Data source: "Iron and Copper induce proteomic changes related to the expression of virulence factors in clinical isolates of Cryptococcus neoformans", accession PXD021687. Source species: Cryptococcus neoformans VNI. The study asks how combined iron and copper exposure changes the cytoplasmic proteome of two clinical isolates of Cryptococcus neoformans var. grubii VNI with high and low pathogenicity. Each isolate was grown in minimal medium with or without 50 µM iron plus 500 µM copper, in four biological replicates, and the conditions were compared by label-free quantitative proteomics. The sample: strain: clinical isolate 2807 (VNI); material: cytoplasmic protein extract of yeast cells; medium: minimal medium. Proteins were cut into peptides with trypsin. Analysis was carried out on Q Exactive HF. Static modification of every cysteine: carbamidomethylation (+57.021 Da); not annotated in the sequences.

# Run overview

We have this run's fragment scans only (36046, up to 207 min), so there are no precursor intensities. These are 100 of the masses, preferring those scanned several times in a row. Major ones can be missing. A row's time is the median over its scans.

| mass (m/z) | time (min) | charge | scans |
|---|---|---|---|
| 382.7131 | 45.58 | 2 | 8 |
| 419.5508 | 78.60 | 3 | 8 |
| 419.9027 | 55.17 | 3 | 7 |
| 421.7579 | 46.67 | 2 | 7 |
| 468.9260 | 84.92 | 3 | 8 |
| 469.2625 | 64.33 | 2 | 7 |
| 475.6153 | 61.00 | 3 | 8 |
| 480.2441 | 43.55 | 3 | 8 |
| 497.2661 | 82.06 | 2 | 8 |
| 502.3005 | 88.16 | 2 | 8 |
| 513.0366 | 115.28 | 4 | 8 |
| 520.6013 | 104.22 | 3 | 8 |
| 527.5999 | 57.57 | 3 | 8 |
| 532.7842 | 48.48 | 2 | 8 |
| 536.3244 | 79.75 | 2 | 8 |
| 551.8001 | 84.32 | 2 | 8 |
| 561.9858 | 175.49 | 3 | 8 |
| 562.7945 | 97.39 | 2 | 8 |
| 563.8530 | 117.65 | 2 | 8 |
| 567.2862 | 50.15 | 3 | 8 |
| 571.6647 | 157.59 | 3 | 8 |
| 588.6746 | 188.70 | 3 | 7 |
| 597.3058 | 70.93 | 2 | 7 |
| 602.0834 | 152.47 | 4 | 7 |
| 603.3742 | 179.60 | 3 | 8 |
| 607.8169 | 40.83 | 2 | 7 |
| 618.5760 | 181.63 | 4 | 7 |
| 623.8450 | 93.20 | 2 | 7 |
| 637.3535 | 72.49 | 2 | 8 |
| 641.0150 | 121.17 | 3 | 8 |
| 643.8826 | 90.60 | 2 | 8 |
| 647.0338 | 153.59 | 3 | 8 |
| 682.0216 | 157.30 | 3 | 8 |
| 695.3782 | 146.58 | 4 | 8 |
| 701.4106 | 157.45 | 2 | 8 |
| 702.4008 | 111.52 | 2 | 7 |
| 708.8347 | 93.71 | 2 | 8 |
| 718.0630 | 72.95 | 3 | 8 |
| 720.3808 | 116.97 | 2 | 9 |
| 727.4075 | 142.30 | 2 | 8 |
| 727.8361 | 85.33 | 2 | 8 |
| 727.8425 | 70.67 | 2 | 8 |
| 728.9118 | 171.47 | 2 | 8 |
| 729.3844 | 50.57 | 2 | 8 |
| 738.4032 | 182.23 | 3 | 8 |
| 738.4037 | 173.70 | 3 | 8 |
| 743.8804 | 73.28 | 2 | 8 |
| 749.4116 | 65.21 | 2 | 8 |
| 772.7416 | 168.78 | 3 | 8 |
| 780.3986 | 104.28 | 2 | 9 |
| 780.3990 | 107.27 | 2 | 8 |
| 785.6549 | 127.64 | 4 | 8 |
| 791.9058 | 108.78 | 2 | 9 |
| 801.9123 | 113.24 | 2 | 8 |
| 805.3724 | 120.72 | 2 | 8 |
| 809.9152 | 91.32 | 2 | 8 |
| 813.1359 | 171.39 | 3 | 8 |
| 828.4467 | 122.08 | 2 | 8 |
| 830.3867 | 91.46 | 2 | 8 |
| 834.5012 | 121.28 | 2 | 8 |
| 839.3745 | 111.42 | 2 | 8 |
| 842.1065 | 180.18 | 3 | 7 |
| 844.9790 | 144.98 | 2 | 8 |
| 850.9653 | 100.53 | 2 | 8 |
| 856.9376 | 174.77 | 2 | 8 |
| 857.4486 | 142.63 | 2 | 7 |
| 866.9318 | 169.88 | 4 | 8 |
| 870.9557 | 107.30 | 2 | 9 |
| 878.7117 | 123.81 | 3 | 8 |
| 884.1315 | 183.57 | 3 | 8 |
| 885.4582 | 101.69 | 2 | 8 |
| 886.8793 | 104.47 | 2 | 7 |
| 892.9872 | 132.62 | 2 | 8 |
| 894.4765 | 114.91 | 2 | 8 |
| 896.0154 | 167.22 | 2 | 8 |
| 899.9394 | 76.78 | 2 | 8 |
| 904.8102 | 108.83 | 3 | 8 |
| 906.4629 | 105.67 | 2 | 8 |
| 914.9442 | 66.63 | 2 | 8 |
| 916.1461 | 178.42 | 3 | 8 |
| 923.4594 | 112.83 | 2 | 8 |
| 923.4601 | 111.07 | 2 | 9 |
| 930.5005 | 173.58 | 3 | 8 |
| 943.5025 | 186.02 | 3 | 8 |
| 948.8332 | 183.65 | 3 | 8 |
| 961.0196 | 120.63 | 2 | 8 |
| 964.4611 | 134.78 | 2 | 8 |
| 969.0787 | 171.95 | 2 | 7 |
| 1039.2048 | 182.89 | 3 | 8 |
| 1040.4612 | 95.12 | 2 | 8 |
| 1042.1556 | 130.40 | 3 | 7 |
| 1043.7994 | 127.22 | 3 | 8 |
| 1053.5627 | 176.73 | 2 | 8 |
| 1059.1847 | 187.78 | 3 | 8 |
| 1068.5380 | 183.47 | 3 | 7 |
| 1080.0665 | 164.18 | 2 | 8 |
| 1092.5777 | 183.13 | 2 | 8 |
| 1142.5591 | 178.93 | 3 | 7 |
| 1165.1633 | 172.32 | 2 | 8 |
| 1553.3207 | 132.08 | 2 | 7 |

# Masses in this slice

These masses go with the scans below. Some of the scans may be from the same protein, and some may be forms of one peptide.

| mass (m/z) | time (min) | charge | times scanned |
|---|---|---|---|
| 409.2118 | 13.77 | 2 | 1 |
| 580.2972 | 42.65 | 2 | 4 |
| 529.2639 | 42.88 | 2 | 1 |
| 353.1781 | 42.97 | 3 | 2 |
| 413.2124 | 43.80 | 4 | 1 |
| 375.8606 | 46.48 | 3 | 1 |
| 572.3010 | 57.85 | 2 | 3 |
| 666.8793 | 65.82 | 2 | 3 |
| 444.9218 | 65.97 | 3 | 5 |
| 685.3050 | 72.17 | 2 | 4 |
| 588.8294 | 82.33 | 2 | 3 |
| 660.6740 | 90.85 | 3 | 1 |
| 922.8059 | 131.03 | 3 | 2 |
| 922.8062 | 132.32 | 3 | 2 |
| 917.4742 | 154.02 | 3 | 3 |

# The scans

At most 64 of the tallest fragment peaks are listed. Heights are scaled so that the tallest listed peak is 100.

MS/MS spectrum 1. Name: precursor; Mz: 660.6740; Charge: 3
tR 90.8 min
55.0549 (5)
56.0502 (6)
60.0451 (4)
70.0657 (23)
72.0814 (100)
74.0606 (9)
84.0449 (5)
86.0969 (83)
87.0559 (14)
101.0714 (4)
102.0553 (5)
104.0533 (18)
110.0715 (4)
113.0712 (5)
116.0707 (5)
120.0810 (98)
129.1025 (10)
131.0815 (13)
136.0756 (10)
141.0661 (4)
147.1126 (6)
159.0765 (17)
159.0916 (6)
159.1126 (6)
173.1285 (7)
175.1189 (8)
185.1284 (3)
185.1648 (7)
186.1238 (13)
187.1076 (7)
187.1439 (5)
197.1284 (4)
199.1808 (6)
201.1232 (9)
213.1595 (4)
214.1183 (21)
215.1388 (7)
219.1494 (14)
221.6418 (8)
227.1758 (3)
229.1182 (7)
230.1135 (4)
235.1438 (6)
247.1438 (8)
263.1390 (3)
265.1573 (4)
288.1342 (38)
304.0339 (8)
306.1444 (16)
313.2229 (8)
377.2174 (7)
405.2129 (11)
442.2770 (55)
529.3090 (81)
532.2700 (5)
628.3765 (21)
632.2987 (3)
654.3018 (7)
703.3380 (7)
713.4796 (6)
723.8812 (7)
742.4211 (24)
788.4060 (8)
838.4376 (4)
Ions assigned: immonium S 60.0451 | immonium P 70.0657 | immonium V 72.0814 | immonium T 74.0606 | immonium E-H2O 84.0449 | immonium L/I 86.0969 | immonium N 87.0559 | immonium E 102.0553 | immonium M 104.0533 | immonium F 120.0810 | a2 131.0815 | b2-H2O 141.0661 | b2 159.0765 | internal VS-CO 159.1126 | y1 175.1189 | internal VN-CO 186.1238 | internal VS 187.1076 | internal VE-CO 201.1232 | internal VN 214.1183 | internal FV-CO 219.1494 | y4(2+) 221.6418 | internal VE 229.1182 | internal FV 247.1438 | y5(2+) 265.1573 | b3-H2O 288.1342 | b3 306.1444 | a4 377.2174 | b4 405.2129 | y4 442.2770 | y5 529.3090 | y6 628.3765 | y13(2+) 723.8812 | y7 742.4211 | y14(2+) 788.4060
Peptide: GTFVEFRNGMVNVSPIGR
Reliability: firm, 99%

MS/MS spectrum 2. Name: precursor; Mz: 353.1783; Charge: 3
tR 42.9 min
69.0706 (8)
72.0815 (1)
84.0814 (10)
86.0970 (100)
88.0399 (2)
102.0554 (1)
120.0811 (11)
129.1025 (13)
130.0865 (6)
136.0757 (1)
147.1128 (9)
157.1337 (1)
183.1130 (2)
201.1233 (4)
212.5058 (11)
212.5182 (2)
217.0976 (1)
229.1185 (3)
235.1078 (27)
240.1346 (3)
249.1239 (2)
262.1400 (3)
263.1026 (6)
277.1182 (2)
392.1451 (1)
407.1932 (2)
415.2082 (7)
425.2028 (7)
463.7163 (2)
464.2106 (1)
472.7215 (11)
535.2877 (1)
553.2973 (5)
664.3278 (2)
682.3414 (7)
Ions assigned: immonium K-NH3 84.0814 | immonium L/I 86.0970 | immonium D 88.0399 | immonium E 102.0554 | immonium F 120.0811 | y1-H2O 129.1025 | y1-NH3 130.0865 | immonium Y 136.0757 | y1 147.1128 | a2 201.1233 | b2 229.1185 | internal DF-CO 235.1078 | internal FE-CO 249.1239 | y2 262.1400 | internal DF 263.1026 | internal FE 277.1182 | internal DFE 392.1451 | y3-H2O 407.1932 | y6(2+) 415.2082 | y3 425.2028 | y7-H2O(2+) 463.7163 | y7-NH3(2+) 464.2106 | y7(2+) 472.7215 | y4-H2O 535.2877 | y4 553.2973 | y5-H2O 664.3278 | y5 682.3414
Peptide: IDFEKYDK
Reliability: firm, 99%

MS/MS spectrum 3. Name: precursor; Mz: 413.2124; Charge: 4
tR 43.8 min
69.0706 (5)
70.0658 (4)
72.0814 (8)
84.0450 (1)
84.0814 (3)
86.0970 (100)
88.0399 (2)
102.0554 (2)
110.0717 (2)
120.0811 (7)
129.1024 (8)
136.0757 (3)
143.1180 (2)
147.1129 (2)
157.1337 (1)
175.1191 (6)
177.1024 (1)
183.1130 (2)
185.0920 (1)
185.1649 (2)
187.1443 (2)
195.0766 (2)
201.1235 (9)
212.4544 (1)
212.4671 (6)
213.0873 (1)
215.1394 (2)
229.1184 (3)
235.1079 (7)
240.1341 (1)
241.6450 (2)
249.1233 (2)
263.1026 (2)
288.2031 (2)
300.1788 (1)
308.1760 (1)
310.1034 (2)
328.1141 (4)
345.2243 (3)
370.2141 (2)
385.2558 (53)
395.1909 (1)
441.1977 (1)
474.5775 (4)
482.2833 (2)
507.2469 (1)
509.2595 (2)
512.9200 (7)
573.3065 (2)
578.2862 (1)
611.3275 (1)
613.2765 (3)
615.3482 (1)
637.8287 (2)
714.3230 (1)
Ions assigned: immonium E-H2O 84.0450 | immonium K-NH3 84.0814 | immonium L/I 86.0970 | immonium D 88.0399 | immonium E 102.0554 | immonium H 110.0717 | immonium F 120.0811 | immonium Y 136.0757 | y1 175.1191 | a2 201.1235 | b2 229.1184 | internal DF-CO 235.1079 | y4(2+) 241.6450 | internal DF 263.1026 | y2 288.2031 | y3 345.2243 | y6(2+) 370.2141 | y11(3+) 474.5775 | y4 482.2833 | y8(2+) 509.2595 | y12(3+) 512.9200 | y9(2+) 573.3065 | y5 611.3275 | y10(2+) 637.8287
Peptide: IDFEKYDKEHGIR
Reliability: firm, 99%

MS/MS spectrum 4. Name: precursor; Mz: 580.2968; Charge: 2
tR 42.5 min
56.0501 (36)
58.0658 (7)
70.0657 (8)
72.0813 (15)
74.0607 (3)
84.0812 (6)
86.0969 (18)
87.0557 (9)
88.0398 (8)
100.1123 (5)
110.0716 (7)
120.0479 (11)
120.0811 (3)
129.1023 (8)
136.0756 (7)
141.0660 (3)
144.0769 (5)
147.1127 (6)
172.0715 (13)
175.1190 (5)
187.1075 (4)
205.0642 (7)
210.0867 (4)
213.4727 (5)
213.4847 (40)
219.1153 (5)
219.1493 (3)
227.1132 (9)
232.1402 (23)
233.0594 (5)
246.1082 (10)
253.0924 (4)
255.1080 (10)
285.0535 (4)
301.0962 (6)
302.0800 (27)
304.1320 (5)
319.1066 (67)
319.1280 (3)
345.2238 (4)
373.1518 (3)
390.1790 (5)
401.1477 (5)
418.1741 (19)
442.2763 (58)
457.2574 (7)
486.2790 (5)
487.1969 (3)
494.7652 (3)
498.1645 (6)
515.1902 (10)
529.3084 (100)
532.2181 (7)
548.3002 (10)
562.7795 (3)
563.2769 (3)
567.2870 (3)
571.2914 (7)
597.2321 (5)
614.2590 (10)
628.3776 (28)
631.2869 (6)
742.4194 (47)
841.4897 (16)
Compared with scan 1, this peptide measures about 820.42 Da lighter. The peaks in common include scan 1's y1, y4, y5, y6 and y7.
Ions assigned: immonium P 70.0657 | immonium V 72.0813 | immonium L/I 86.0969 | a1 87.0557 | a2 144.0769 | b2 172.0715 | y1 175.1190 | internal VS 187.1075 | internal GM[Oxidation] 205.0642 | y2 232.1402 | b3-CH4SO 255.1080 | b3-H2O 301.0962 | b3-NH3 302.0800 | internal GM[Oxidation]V 304.1320 | b3 319.1066 | y3 345.2238 | a4 390.1790 | b4-NH3 401.1477 | b4 418.1741 | y4 442.2763 | y9(2+) 494.7652 | b5-NH3 515.1902 | y5 529.3084 | b5 532.2181 | prec-CH4SO(2+) 548.3002 | b6-CH4SO 567.2870 | prec-H2O(2+) 571.2914 | b6-NH3 614.2590 | y6 628.3776 | b6 631.2869 | y7 742.4194 | y8 841.4897
Peptide: NGM[Oxidation]VNVSPIGR
Reliability: firm, 99%

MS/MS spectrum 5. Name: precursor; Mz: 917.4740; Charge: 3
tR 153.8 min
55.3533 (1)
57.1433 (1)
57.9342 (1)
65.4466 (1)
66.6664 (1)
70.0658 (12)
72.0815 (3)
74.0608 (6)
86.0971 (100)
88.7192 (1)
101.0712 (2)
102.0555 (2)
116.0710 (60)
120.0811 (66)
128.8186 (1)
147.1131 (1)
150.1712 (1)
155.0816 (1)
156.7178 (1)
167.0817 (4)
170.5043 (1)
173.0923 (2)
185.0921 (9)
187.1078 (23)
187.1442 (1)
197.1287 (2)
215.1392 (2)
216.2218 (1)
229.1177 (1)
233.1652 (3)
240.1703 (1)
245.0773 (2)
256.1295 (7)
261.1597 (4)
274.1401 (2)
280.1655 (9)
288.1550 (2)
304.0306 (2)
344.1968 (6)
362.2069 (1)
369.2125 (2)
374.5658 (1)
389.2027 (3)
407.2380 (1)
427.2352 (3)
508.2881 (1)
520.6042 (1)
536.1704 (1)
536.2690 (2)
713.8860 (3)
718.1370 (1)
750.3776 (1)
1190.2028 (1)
Ions assigned: immonium P 70.0658 | immonium V 72.0815 | immonium T 74.0608 | immonium L/I 86.0971 | immonium Q 101.0712 | immonium E 102.0555 | y1 116.0710 | immonium F 120.0811 | internal TA-H2O 155.0816 | internal SP-H2O 167.0817 | internal TA 173.0923 | internal SP 185.0921 | y2 187.1078 | internal LT-CO 187.1442 | internal LT-H2O 197.1287 | internal LT 215.1392 | internal LD 229.1177 | internal LF-CO 233.1652 | internal DE 245.0773 | internal TTA-H2O 256.1295 | internal LF 261.1597 | internal TTA 274.1401 | y3 288.1550 | internal FLT-H2O 344.1968 | internal FLT 362.2069 | y4 389.2027 | b4 407.2380 | b5 508.2881
Peptide: VIGHTVTSPEHTMQLLDELFLTTAP
Reliability: good, 90%

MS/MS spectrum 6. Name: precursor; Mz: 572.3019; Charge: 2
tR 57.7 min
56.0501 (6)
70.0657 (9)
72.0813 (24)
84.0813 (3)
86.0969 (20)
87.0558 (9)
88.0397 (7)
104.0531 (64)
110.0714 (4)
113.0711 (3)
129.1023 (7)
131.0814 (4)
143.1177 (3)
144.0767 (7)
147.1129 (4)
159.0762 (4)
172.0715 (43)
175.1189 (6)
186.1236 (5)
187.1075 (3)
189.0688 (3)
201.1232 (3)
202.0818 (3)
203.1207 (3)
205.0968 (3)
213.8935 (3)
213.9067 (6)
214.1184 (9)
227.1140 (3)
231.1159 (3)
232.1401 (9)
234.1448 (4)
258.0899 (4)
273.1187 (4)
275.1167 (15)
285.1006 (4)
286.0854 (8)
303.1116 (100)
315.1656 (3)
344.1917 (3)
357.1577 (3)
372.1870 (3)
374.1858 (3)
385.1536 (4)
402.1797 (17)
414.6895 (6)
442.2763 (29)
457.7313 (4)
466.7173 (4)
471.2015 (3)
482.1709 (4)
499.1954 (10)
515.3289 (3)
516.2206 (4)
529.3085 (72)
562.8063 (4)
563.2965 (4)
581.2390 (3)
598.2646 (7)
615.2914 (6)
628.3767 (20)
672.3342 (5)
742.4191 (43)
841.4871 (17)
Against scan 4, the neutral mass is about 15.99 Da lighter. Recurring here: that scan's b2, y1, y2, y4, y5, y6, y7 and y8. Moved by the same mass: that scan's b3 to 303.1116, b4 to 402.1797, b5 to 516.2206, b6 to 615.2914.
Ions assigned: immonium P 70.0657 | immonium V 72.0813 | immonium L/I 86.0969 | a1 87.0558 | immonium M 104.0531 | a2 144.0767 | b2 172.0715 | y1 175.1189 | internal VN-CO 186.1236 | internal VS 187.1075 | internal GM 189.0688 | internal MV-CO 203.1207 | internal VN 214.1184 | internal MV 231.1159 | y2 232.1401 | a3 275.1167 | b3-H2O 285.1006 | b3-NH3 286.0854 | b3 303.1116 | a4 374.1858 | b4-NH3 385.1536 | b4 402.1797 | y4 442.2763 | b5-NH3 499.1954 | b5 516.2206 | y5 529.3085 | prec-H2O(2+) 563.2965 | b6-NH3 598.2646 | b6 615.2914 | y6 628.3767 | y7 742.4191 | y8 841.4871
Peptide: NGMVNVSPIGR
Reliability: firm, 99%

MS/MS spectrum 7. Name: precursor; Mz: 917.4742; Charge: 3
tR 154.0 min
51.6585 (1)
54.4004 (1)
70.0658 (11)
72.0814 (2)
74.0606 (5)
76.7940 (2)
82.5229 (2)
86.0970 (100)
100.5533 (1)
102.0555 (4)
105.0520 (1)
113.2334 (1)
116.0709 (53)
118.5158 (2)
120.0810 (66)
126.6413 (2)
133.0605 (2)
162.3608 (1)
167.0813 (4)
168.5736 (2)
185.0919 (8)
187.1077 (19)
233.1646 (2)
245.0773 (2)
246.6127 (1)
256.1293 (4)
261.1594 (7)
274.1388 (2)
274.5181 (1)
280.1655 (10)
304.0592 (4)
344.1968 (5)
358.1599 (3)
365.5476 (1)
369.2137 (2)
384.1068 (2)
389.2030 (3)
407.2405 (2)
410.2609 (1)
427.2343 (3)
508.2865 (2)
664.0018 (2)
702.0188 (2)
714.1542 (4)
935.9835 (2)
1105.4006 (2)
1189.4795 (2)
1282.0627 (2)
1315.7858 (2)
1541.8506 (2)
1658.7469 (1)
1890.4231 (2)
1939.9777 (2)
The same precursor as scan 5 and at about the same time. Recurring here: that scan's b4, b5, y1, y2 and y4.
Ions assigned: immonium P 70.0658 | immonium V 72.0814 | immonium T 74.0606 | immonium L/I 86.0970 | immonium E 102.0555 | y1 116.0709 | immonium F 120.0810 | internal SP-H2O 167.0813 | internal SP 185.0919 | y2 187.1077 | internal LF-CO 233.1646 | internal DE 245.0773 | internal TTA-H2O 256.1293 | internal LF 261.1594 | internal TTA 274.1388 | internal LDE 358.1599 | y4 389.2030 | b4 407.2405 | b5 508.2865
Peptide: VIGHTVTSPEHTMQLLDELFLTTAP
Reliability: tentative, 60%

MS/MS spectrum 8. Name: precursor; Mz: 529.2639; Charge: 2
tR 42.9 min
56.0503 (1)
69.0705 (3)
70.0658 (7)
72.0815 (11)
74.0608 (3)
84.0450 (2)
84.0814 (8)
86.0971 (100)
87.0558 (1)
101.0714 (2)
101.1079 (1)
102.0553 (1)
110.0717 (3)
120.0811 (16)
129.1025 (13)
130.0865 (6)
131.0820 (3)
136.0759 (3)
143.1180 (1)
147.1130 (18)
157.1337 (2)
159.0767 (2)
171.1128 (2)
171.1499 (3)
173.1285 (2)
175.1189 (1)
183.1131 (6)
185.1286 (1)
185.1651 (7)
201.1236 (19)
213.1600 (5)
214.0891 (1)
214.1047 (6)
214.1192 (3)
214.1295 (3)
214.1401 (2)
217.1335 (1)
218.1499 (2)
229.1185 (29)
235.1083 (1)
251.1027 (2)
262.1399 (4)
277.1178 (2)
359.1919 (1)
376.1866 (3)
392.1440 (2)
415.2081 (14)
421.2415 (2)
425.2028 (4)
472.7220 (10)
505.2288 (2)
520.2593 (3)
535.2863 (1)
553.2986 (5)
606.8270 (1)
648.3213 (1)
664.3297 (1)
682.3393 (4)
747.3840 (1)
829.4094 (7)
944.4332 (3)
Same neutral mass as scan 2, at another charge and at about the same time. The peaks in common include that scan's b2, y1, y2, y3, y4, y5, y6(2+) and y7(2+).
Ions assigned: immonium E-H2O 84.0450 | immonium K-NH3 84.0814 | immonium L/I 86.0971 | immonium K 101.1079 | immonium E 102.0553 | immonium F 120.0811 | y1-H2O 129.1025 | y1-NH3 130.0865 | immonium Y 136.0759 | y1 147.1130 | a2 201.1236 | b2 229.1185 | y2 262.1399 | internal FE 277.1178 | b3 376.1866 | internal DFE 392.1440 | y6(2+) 415.2081 | y3 425.2028 | y7(2+) 472.7220 | b4 505.2288 | prec-H2O(2+) 520.2593 | y4-H2O 535.2863 | y4 553.2986 | y5-H2O 664.3297 | y5 682.3393 | y6 829.4094 | y7 944.4332
Peptide: IDFEKYDK
Reliability: firm, 99%

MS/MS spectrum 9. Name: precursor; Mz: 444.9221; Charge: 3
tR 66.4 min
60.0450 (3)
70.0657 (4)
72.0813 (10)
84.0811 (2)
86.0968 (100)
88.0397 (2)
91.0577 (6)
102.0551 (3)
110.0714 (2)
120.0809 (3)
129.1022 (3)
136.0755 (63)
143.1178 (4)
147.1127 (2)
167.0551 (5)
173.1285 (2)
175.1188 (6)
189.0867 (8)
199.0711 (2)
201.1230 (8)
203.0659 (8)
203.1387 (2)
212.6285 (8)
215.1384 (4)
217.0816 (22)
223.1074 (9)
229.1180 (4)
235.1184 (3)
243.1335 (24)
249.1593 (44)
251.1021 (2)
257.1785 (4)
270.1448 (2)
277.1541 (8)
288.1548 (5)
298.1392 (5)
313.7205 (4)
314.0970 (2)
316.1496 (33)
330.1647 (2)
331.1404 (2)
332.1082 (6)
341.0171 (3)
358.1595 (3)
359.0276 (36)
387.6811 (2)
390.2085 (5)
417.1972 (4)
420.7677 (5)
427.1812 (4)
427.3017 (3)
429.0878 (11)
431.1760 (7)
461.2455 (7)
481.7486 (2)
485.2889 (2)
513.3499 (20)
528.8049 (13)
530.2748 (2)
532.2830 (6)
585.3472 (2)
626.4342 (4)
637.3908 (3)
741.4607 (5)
Ions assigned: immonium S 60.0450 | immonium P 70.0657 | immonium V 72.0813 | immonium K-NH3 84.0811 | immonium L/I 86.0968 | immonium D 88.0397 | immonium E 102.0551 | immonium Y 136.0755 | internal LS-CO 173.1285 | y1 175.1188 | internal SE-CO 189.0867 | internal SE-H2O 199.0711 | internal LS 201.1230 | internal SE 217.0816 | internal EV 229.1180 | a2 249.1593 | y4(2+) 257.1785 | b2 277.1541 | internal SEV-H2O 298.1392 | y5(2+) 313.7205 | internal SEV 316.1496 | internal LSE 330.1647 | y7(2+) 420.7677 | internal SEVD 431.1760 | y8(2+) 485.2889 | y4 513.3499 | y9(2+) 528.8049 | y10(2+) 585.3472 | y5 626.4342 | y6 741.4607
Peptide: YLSEVDIPIKR
Reliability: firm, 99%

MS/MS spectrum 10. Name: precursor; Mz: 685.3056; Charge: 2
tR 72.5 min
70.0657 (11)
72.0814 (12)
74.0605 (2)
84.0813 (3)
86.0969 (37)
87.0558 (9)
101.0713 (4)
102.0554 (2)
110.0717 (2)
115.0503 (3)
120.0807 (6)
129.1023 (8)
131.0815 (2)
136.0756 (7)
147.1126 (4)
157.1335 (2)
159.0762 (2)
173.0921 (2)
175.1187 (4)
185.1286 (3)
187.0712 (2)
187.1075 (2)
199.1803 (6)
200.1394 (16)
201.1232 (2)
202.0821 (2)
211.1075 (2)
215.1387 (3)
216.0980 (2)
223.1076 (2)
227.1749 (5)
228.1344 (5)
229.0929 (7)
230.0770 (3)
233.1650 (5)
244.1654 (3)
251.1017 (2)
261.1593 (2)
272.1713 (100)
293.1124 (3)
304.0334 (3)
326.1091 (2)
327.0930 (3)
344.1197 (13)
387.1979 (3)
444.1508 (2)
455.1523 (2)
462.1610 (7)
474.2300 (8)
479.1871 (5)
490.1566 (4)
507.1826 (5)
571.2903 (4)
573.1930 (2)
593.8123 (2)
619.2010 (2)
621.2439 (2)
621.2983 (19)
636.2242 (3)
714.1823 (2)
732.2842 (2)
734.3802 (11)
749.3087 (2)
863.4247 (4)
Ions assigned: immonium P 70.0657 | immonium L/I 86.0969 | a2 87.0558 | immonium E 102.0554 | b2 115.0503 | immonium F 120.0807 | immonium Y 136.0756 | y1 175.1187 | internal ND-CO 202.0821 | b3 229.0929 | internal ND 230.0770 | internal IF-CO 233.1650 | internal IF 261.1593 | y2 272.1713 | internal YE 293.1124 | b4-H2O 326.1091 | b4-NH3 327.0930 | b4 344.1197 | y3 387.1979 | y4 474.2300 | a5 479.1871 | b5-NH3 490.1566 | b5 507.1826 | b6-NH3 619.2010 | y5 621.2983 | b6 636.2242 | b7-NH3 732.2842 | y6 734.3802 | b7 749.3087 | y7 863.4247
Peptide: GGNDYEIFSDPR
Reliability: firm, 99%

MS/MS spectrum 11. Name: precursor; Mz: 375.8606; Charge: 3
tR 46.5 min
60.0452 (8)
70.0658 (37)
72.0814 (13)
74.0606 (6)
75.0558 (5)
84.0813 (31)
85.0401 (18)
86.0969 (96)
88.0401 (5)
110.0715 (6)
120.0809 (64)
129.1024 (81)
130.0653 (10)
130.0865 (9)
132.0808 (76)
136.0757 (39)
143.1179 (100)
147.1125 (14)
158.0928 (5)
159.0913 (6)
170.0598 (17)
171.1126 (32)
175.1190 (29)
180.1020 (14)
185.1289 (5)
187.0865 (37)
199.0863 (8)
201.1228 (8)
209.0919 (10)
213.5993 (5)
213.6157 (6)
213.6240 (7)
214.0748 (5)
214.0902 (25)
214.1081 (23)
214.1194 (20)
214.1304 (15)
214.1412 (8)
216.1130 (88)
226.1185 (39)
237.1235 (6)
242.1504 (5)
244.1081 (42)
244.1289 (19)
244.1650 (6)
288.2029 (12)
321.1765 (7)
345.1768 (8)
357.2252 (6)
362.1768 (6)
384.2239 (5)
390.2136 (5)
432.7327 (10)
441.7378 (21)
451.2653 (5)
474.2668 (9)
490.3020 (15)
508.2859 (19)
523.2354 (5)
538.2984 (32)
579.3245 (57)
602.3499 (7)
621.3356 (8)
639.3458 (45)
Ions assigned: immonium S 60.0452 | immonium T 74.0606 | immonium K-NH3 84.0813 | immonium L/I 86.0969 | immonium D 88.0401 | immonium Y 136.0757 | y1-NH3 158.0928 | immonium W 159.0913 | y1 175.1190 | a2 216.1130 | b2 244.1081 | y2 288.2029 | internal DKT 345.1768 | y3-H2O 357.2252 | y6(2+) 384.2239 | y7-H2O(2+) 432.7327 | y7(2+) 441.7378 | y4 538.2984 | y5-H2O 621.3356 | y5 639.3458
Peptide: GWDKTYSLR
Reliability: firm, 99%

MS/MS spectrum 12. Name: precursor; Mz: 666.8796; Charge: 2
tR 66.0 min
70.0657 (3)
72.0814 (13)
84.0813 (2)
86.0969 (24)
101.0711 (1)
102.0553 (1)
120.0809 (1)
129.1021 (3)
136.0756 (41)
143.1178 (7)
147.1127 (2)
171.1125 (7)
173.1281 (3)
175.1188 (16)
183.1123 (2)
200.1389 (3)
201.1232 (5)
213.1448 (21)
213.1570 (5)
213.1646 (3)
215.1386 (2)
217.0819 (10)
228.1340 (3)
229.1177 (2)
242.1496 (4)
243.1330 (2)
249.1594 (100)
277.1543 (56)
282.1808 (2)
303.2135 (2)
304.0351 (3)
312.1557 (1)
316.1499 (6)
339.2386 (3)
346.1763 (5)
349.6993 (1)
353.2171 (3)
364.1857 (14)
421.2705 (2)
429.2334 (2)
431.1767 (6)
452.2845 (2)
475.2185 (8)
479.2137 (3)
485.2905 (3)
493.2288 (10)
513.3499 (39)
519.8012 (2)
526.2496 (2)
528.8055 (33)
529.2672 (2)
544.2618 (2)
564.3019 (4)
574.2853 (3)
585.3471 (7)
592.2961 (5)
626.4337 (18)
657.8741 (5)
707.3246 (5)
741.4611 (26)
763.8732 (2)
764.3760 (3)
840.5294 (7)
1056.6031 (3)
The same neutral mass as scan 9, at another charge and at about the same time. Recurring here: that scan's b2, y1, y4, y5, y6, y8(2+), y9(2+) and y10(2+).
Ions assigned: immonium P 70.0657 | immonium V 72.0814 | immonium K-NH3 84.0813 | immonium L/I 86.0969 | immonium E 102.0553 | immonium Y 136.0756 | internal LS-CO 173.1281 | y1 175.1188 | internal LS-H2O 183.1123 | internal LS 201.1232 | internal SE 217.0819 | internal EV 229.1177 | a2 249.1594 | b2 277.1543 | y2 303.2135 | internal SEV 316.1499 | internal PIK 339.2386 | b3-H2O 346.1763 | b3 364.1857 | internal LSEV 429.2334 | internal SEVD 431.1767 | b4-H2O 475.2185 | y8(2+) 485.2905 | b4 493.2288 | y4 513.3499 | y9-H2O(2+) 519.8012 | y9(2+) 528.8055 | a5 564.3019 | b5-H2O 574.2853 | y10(2+) 585.3471 | b5 592.2961 | y5 626.4337 | prec-H2O(2+) 657.8741 | b6 707.3246 | y6 741.4611 | y7 840.5294 | y9 1056.6031
Peptide: YLSEVDIPIKR
Reliability: firm, 99%

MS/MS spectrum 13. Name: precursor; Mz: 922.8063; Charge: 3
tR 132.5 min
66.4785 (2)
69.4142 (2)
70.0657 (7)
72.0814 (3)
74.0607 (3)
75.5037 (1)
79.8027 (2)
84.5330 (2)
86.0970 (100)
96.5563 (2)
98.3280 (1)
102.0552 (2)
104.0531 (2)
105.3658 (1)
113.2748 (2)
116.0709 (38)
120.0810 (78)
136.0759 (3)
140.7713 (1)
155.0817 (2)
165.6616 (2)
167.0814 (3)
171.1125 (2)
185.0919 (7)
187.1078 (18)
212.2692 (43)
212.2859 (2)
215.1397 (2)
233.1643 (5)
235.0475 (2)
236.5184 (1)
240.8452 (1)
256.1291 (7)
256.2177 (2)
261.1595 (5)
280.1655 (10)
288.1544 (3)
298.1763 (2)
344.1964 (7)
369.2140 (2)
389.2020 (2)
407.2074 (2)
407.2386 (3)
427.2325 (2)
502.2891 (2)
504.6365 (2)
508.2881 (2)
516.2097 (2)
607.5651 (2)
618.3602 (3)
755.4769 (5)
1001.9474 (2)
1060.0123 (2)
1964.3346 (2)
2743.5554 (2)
Against scan 5, the neutral mass is about 16.00 Da heavier. Shared peaks include that scan's b4, b5, y1, y2, y3 and y4.
Ions assigned: immonium P 70.0657 | immonium V 72.0814 | immonium T 74.0607 | immonium L/I 86.0970 | immonium E 102.0552 | immonium M 104.0531 | y1 116.0709 | immonium F 120.0810 | internal SP-H2O 167.0814 | internal IG 171.1125 | internal SP 185.0919 | y2 187.1078 | internal LT 215.1397 | internal LF-CO 233.1643 | internal LF 261.1595 | y3 288.1544 | y4 389.2020 | b4 407.2386 | y5 502.2891 | b5 508.2881
Peptide: VIGHTVTSPEHTM[Oxidation]QLLDELFLTTAP
Reliability: good, 90%

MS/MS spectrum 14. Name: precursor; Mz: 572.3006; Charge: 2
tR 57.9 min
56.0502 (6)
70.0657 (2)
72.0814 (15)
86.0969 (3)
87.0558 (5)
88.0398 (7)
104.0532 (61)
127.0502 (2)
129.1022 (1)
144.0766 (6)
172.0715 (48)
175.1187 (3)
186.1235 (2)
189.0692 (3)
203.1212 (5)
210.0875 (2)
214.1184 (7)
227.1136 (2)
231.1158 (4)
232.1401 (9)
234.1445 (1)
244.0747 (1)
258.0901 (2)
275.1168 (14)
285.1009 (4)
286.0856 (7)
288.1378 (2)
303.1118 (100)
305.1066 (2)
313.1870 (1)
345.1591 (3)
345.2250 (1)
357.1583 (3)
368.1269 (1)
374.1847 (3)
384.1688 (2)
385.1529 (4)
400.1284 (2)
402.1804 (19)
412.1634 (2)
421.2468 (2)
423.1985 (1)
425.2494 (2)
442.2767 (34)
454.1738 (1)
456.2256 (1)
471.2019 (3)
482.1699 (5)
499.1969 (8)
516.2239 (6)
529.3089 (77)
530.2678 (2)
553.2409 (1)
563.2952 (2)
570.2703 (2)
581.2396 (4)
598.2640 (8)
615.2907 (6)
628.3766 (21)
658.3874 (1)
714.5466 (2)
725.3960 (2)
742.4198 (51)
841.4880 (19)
Same precursor as scan 6 and at about the same time. The peaks in common include scan 6's b6, y1, y2, y4, y5, y6, y7 and y8.
Ions assigned: immonium P 70.0657 | immonium V 72.0814 | immonium L/I 86.0969 | a1 87.0558 | immonium M 104.0532 | a2 144.0766 | b2 172.0715 | y1 175.1187 | internal VN-CO 186.1235 | internal GM 189.0692 | internal MV-CO 203.1212 | internal VN 214.1184 | internal MV 231.1158 | y2 232.1401 | a3 275.1168 | b3-H2O 285.1009 | b3-NH3 286.0856 | internal GMV 288.1378 | b3 303.1118 | internal VNV 313.1870 | internal MVN 345.1591 | y3 345.2250 | a4 374.1847 | b4-H2O 384.1688 | b4-NH3 385.1529 | b4 402.1804 | y8(2+) 421.2468 | y4-NH3 425.2494 | y4 442.2767 | b5-NH3 499.1969 | b5 516.2239 | y5 529.3089 | prec-H2O(2+) 563.2952 | b6-NH3 598.2640 | b6 615.2907 | y6 628.3766 | y7-NH3 725.3960 | y7 742.4198 | y8 841.4880
Peptide: NGMVNVSPIGR
Reliability: firm, 99%

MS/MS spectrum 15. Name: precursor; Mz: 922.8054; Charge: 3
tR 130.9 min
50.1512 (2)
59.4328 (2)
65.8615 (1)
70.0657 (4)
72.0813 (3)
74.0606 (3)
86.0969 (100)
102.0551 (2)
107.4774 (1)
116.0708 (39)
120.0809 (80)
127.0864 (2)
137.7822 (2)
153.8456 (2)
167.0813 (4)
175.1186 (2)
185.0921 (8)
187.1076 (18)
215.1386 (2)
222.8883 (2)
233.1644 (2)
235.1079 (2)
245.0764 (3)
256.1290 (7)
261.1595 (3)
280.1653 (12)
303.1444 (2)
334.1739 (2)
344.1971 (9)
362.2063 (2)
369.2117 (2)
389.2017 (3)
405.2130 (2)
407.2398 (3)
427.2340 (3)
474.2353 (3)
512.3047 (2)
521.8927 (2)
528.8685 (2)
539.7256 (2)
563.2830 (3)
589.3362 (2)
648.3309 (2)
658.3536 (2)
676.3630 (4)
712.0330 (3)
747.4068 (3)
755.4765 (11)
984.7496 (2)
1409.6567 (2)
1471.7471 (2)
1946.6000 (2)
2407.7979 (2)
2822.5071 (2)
Same precursor as scan 13, but 2 min earlier. Recurring here: scan 13's b4, y1, y2 and y4.
Ions assigned: immonium P 70.0657 | immonium V 72.0813 | immonium T 74.0606 | immonium L/I 86.0969 | immonium E 102.0551 | y1 116.0708 | immonium F 120.0809 | internal SP-H2O 167.0813 | internal SP 185.0921 | y2 187.1076 | internal LT 215.1386 | internal LF-CO 233.1644 | internal DE 245.0764 | internal LF 261.1595 | internal FLT-H2O 344.1971 | internal FLT 362.2063 | y4 389.2017 | b4 407.2398 | b6-H2O 589.3362
Peptide: VIGHTVTSPEHTM[Oxidation]QLLDELFLTTAP
Reliability: tentative, 60%
Likely co-fragmented peptide: YAVASALAASALPSLVLAR, charge 2, m/z 922.54; its peaks: y1 175.1186 | b2 235.1079 | b3 334.1739 | b4 405.2130 | b6 563.2830 | b7 676.3630 | b8 747.4068 | y7 755.4765

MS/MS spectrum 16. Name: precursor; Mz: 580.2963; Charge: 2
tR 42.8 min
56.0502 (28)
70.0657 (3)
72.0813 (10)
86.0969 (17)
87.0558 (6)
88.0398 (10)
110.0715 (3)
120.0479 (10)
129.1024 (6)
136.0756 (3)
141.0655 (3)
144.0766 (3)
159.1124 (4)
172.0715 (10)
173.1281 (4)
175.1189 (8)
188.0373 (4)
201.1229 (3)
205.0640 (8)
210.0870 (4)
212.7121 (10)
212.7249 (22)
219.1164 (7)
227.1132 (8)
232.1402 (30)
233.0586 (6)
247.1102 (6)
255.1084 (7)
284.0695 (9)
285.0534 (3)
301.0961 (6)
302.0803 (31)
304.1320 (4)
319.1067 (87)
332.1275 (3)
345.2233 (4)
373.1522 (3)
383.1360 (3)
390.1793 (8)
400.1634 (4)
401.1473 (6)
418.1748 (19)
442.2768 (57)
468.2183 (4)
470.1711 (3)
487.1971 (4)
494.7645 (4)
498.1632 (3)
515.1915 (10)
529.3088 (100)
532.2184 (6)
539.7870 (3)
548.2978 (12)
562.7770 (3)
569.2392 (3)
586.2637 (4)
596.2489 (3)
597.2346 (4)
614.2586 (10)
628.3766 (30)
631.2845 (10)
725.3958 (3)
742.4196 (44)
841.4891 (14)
Same precursor as scan 4 and at about the same time. Recurring here: scan 4's y2, y3, y4, y5, y6, y7, y8 and y9(2+).
Ions assigned: immonium P 70.0657 | immonium V 72.0813 | immonium L/I 86.0969 | a1 87.0558 | a2 144.0766 | b2 172.0715 | y1 175.1189 | internal GM[Oxidation] 205.0640 | internal M[Oxidation]V-CO 219.1164 | y2 232.1402 | internal M[Oxidation]V 247.1102 | b3-CH4SO 255.1084 | b3-H2O 301.0961 | b3-NH3 302.0803 | internal GM[Oxidation]V 304.1320 | b3 319.1067 | y3 345.2233 | a4 390.1793 | b4-H2O 400.1634 | b4-NH3 401.1473 | b4 418.1748 | y4 442.2768 | b5-CH4SO 468.2183 | y9(2+) 494.7645 | b5-NH3 515.1915 | y5 529.3088 | b5 532.2184 | prec-CH4SO(2+) 548.2978 | b6-NH3 614.2586 | y6 628.3766 | b6 631.2845 | y7-NH3 725.3958 | y7 742.4196 | y8 841.4891
Peptide: NGM[Oxidation]VNVSPIGR
Reliability: firm, 99%

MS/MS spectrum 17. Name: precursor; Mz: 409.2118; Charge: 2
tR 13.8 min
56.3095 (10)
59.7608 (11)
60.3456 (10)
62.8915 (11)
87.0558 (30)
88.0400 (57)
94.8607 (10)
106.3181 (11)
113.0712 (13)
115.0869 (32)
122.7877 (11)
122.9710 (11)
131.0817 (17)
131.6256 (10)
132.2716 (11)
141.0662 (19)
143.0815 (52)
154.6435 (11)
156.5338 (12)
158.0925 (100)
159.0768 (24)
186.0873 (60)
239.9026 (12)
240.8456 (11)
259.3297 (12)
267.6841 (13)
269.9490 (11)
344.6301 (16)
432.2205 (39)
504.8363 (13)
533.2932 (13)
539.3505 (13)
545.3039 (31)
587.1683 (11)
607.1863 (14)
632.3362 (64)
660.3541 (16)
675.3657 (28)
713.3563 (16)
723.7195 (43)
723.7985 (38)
Ions assigned: a1 87.0558 | a2 158.0925 | b2 186.0873 | y3 432.2205 | y4 545.3039 | y5 632.3362
Peptide: NASIQER
Reliability: good, 85%

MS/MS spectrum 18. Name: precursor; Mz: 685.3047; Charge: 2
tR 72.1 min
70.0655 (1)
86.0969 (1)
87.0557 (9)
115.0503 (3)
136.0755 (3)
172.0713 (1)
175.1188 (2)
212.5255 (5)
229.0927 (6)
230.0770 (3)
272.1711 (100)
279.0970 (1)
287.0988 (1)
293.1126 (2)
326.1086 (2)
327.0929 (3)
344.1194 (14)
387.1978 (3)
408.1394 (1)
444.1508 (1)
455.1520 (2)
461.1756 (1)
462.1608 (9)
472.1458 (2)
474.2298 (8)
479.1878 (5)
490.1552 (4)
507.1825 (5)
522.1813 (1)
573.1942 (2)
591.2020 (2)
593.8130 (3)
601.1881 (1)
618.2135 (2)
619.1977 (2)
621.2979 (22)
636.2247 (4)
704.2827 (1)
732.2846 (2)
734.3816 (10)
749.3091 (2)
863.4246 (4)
The same precursor as scan 10 and at about the same time. Recurring here: scan 10's b7, y1, y2, y3, y4, y5, y6 and y7.
Ions assigned: immonium P 70.0655 | immonium L/I 86.0969 | a2 87.0557 | b2 115.0503 | immonium Y 136.0755 | internal GN 172.0713 | y1 175.1188 | b3 229.0927 | internal ND 230.0770 | y2 272.1711 | internal DY 279.0970 | internal GND 287.0988 | internal YE 293.1126 | b4-H2O 326.1086 | b4-NH3 327.0929 | b4 344.1194 | y3 387.1978 | internal DYE 408.1394 | y4 474.2298 | a5 479.1878 | b5-NH3 490.1552 | b5 507.1825 | internal NDYE 522.1813 | b6-H2O 618.2135 | b6-NH3 619.1977 | y5 621.2979 | b6 636.2247 | b7-NH3 732.2846 | y6 734.3816 | b7 749.3091 | y7 863.4246
Peptide: GGNDYEIFSDPR
Reliability: firm, 99%

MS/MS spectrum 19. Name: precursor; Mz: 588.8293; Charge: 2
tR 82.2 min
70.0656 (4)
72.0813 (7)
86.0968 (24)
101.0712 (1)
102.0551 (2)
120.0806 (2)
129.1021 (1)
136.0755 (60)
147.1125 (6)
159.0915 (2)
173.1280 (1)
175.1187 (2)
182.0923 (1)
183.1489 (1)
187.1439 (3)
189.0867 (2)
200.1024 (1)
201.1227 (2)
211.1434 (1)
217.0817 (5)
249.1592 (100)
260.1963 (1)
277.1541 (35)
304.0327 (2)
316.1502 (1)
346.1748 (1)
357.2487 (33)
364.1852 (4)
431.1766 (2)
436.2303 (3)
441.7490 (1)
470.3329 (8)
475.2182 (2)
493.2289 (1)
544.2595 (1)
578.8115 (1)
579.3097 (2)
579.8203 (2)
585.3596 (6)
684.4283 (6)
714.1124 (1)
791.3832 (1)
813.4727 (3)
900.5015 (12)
Compared with scan 9, this peptide measures about 156.10 Da lighter. Recurring here: scan 9's b2. Shifted by that mass: scan 9's y4 to 357.2487 (y3 here), y5 to 470.3329 (y4 here), y6 to 585.3596 (y5 here).
Ions assigned: immonium P 70.0656 | immonium V 72.0813 | immonium L/I 86.0968 | immonium E 102.0551 | y1-H2O 129.1021 | immonium Y 136.0755 | y1 147.1125 | internal LS-CO 173.1280 | internal IP-CO 183.1489 | internal SE-CO 189.0867 | internal LS 201.1227 | internal IP 211.1434 | internal SE 217.0817 | a2 249.1592 | y2 260.1963 | b2 277.1541 | internal SEV 316.1502 | b3-H2O 346.1748 | y3 357.2487 | b3 364.1852 | internal SEVD 431.1766 | y8-H2O(2+) 441.7490 | y4 470.3329 | b4-H2O 475.2182 | b4 493.2289 | prec-H2O(2+) 579.8203 | y5 585.3596 | y6 684.4283 | y7 813.4727 | y8 900.5015
Peptide: YLSEVDIPIK
Reliability: firm, 99%

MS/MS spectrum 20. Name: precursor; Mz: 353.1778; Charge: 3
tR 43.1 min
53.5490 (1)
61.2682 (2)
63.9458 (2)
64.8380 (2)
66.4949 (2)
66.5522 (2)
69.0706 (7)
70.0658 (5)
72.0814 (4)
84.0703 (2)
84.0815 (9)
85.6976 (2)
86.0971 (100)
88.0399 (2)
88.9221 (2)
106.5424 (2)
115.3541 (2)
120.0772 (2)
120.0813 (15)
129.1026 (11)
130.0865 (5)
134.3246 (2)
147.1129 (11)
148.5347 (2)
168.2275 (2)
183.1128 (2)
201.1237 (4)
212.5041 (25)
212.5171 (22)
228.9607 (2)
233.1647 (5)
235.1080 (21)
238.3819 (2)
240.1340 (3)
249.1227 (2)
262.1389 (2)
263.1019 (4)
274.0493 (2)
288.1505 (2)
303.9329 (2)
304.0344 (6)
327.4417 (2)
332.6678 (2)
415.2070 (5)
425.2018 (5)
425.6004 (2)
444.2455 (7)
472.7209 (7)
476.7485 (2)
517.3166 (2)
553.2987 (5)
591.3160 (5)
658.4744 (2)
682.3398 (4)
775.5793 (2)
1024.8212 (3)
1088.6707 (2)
Same precursor as scan 2 and at about the same time. Recurring here: that scan's y1, y2, y3, y4, y5, y6(2+) and y7(2+).
Ions assigned: immonium K-NH3 84.0815 | immonium L/I 86.0971 | immonium D 88.0399 | immonium F 120.0813 | y1-H2O 129.1026 | y1-NH3 130.0865 | y1 147.1129 | a2 201.1237 | internal DF-CO 235.1080 | y2 262.1389 | internal DF 263.1019 | y5-H2O(2+) 332.6678 | y6(2+) 415.2070 | y3 425.2018 | y7(2+) 472.7209 | y4 553.2987 | y5 682.3398
Peptide: IDFEKYDK
Reliability: firm, 99%

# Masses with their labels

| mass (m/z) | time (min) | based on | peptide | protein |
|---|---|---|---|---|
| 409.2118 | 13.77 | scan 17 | NASIQER | Phosphomannomutase (J9VWB9) |
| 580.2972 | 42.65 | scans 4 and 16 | NGM[Oxidation]VNVSPIGR | Phosphomannomutase (J9VWB9) |
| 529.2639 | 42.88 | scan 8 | IDFEKYDK | Phosphomannomutase (J9VWB9) |
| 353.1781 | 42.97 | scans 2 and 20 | IDFEKYDK | Phosphomannomutase (J9VWB9) |
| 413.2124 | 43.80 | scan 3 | IDFEKYDKEHGIR | Phosphomannomutase (J9VWB9) |
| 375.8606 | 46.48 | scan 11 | GWDKTYSLR | Phosphomannomutase (J9VWB9) |
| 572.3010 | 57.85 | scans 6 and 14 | NGMVNVSPIGR | Phosphomannomutase (J9VWB9) |
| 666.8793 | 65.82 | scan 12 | YLSEVDIPIKR | Phosphomannomutase (J9VWB9) |
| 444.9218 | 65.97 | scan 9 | YLSEVDIPIKR | Phosphomannomutase (J9VWB9) |
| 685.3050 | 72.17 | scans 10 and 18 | GGNDYEIFSDPR | Phosphomannomutase (J9VWB9) |
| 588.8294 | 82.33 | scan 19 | YLSEVDIPIK | Phosphomannomutase (J9VWB9) |
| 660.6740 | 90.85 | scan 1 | GTFVEFRNGMVNVSPIGR | Phosphomannomutase (J9VWB9) |
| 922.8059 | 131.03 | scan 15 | VIGHTVTSPEHTM[Oxidation]QLLDELFLTTAP (uncertain) | Phosphomannomutase (J9VWB9), if the peptide is right |
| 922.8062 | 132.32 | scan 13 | VIGHTVTSPEHTM[Oxidation]QLLDELFLTTAP | Phosphomannomutase (J9VWB9) |
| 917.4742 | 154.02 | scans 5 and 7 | VIGHTVTSPEHTMQLLDELFLTTAP | Phosphomannomutase (J9VWB9) |

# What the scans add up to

- Scans 1, 2, 3, 4, 5, 6, 8, 9, 10, 11, 12, 13, 14, 16, 17, 18, 19 and 20: 10 peptides of Phosphomannomutase (CNAG_05351, J9VWB9). These scans cover residues 127-175, 207-215 and 235-271 of its 271 residues. Scans 7 and 15 may belong here too.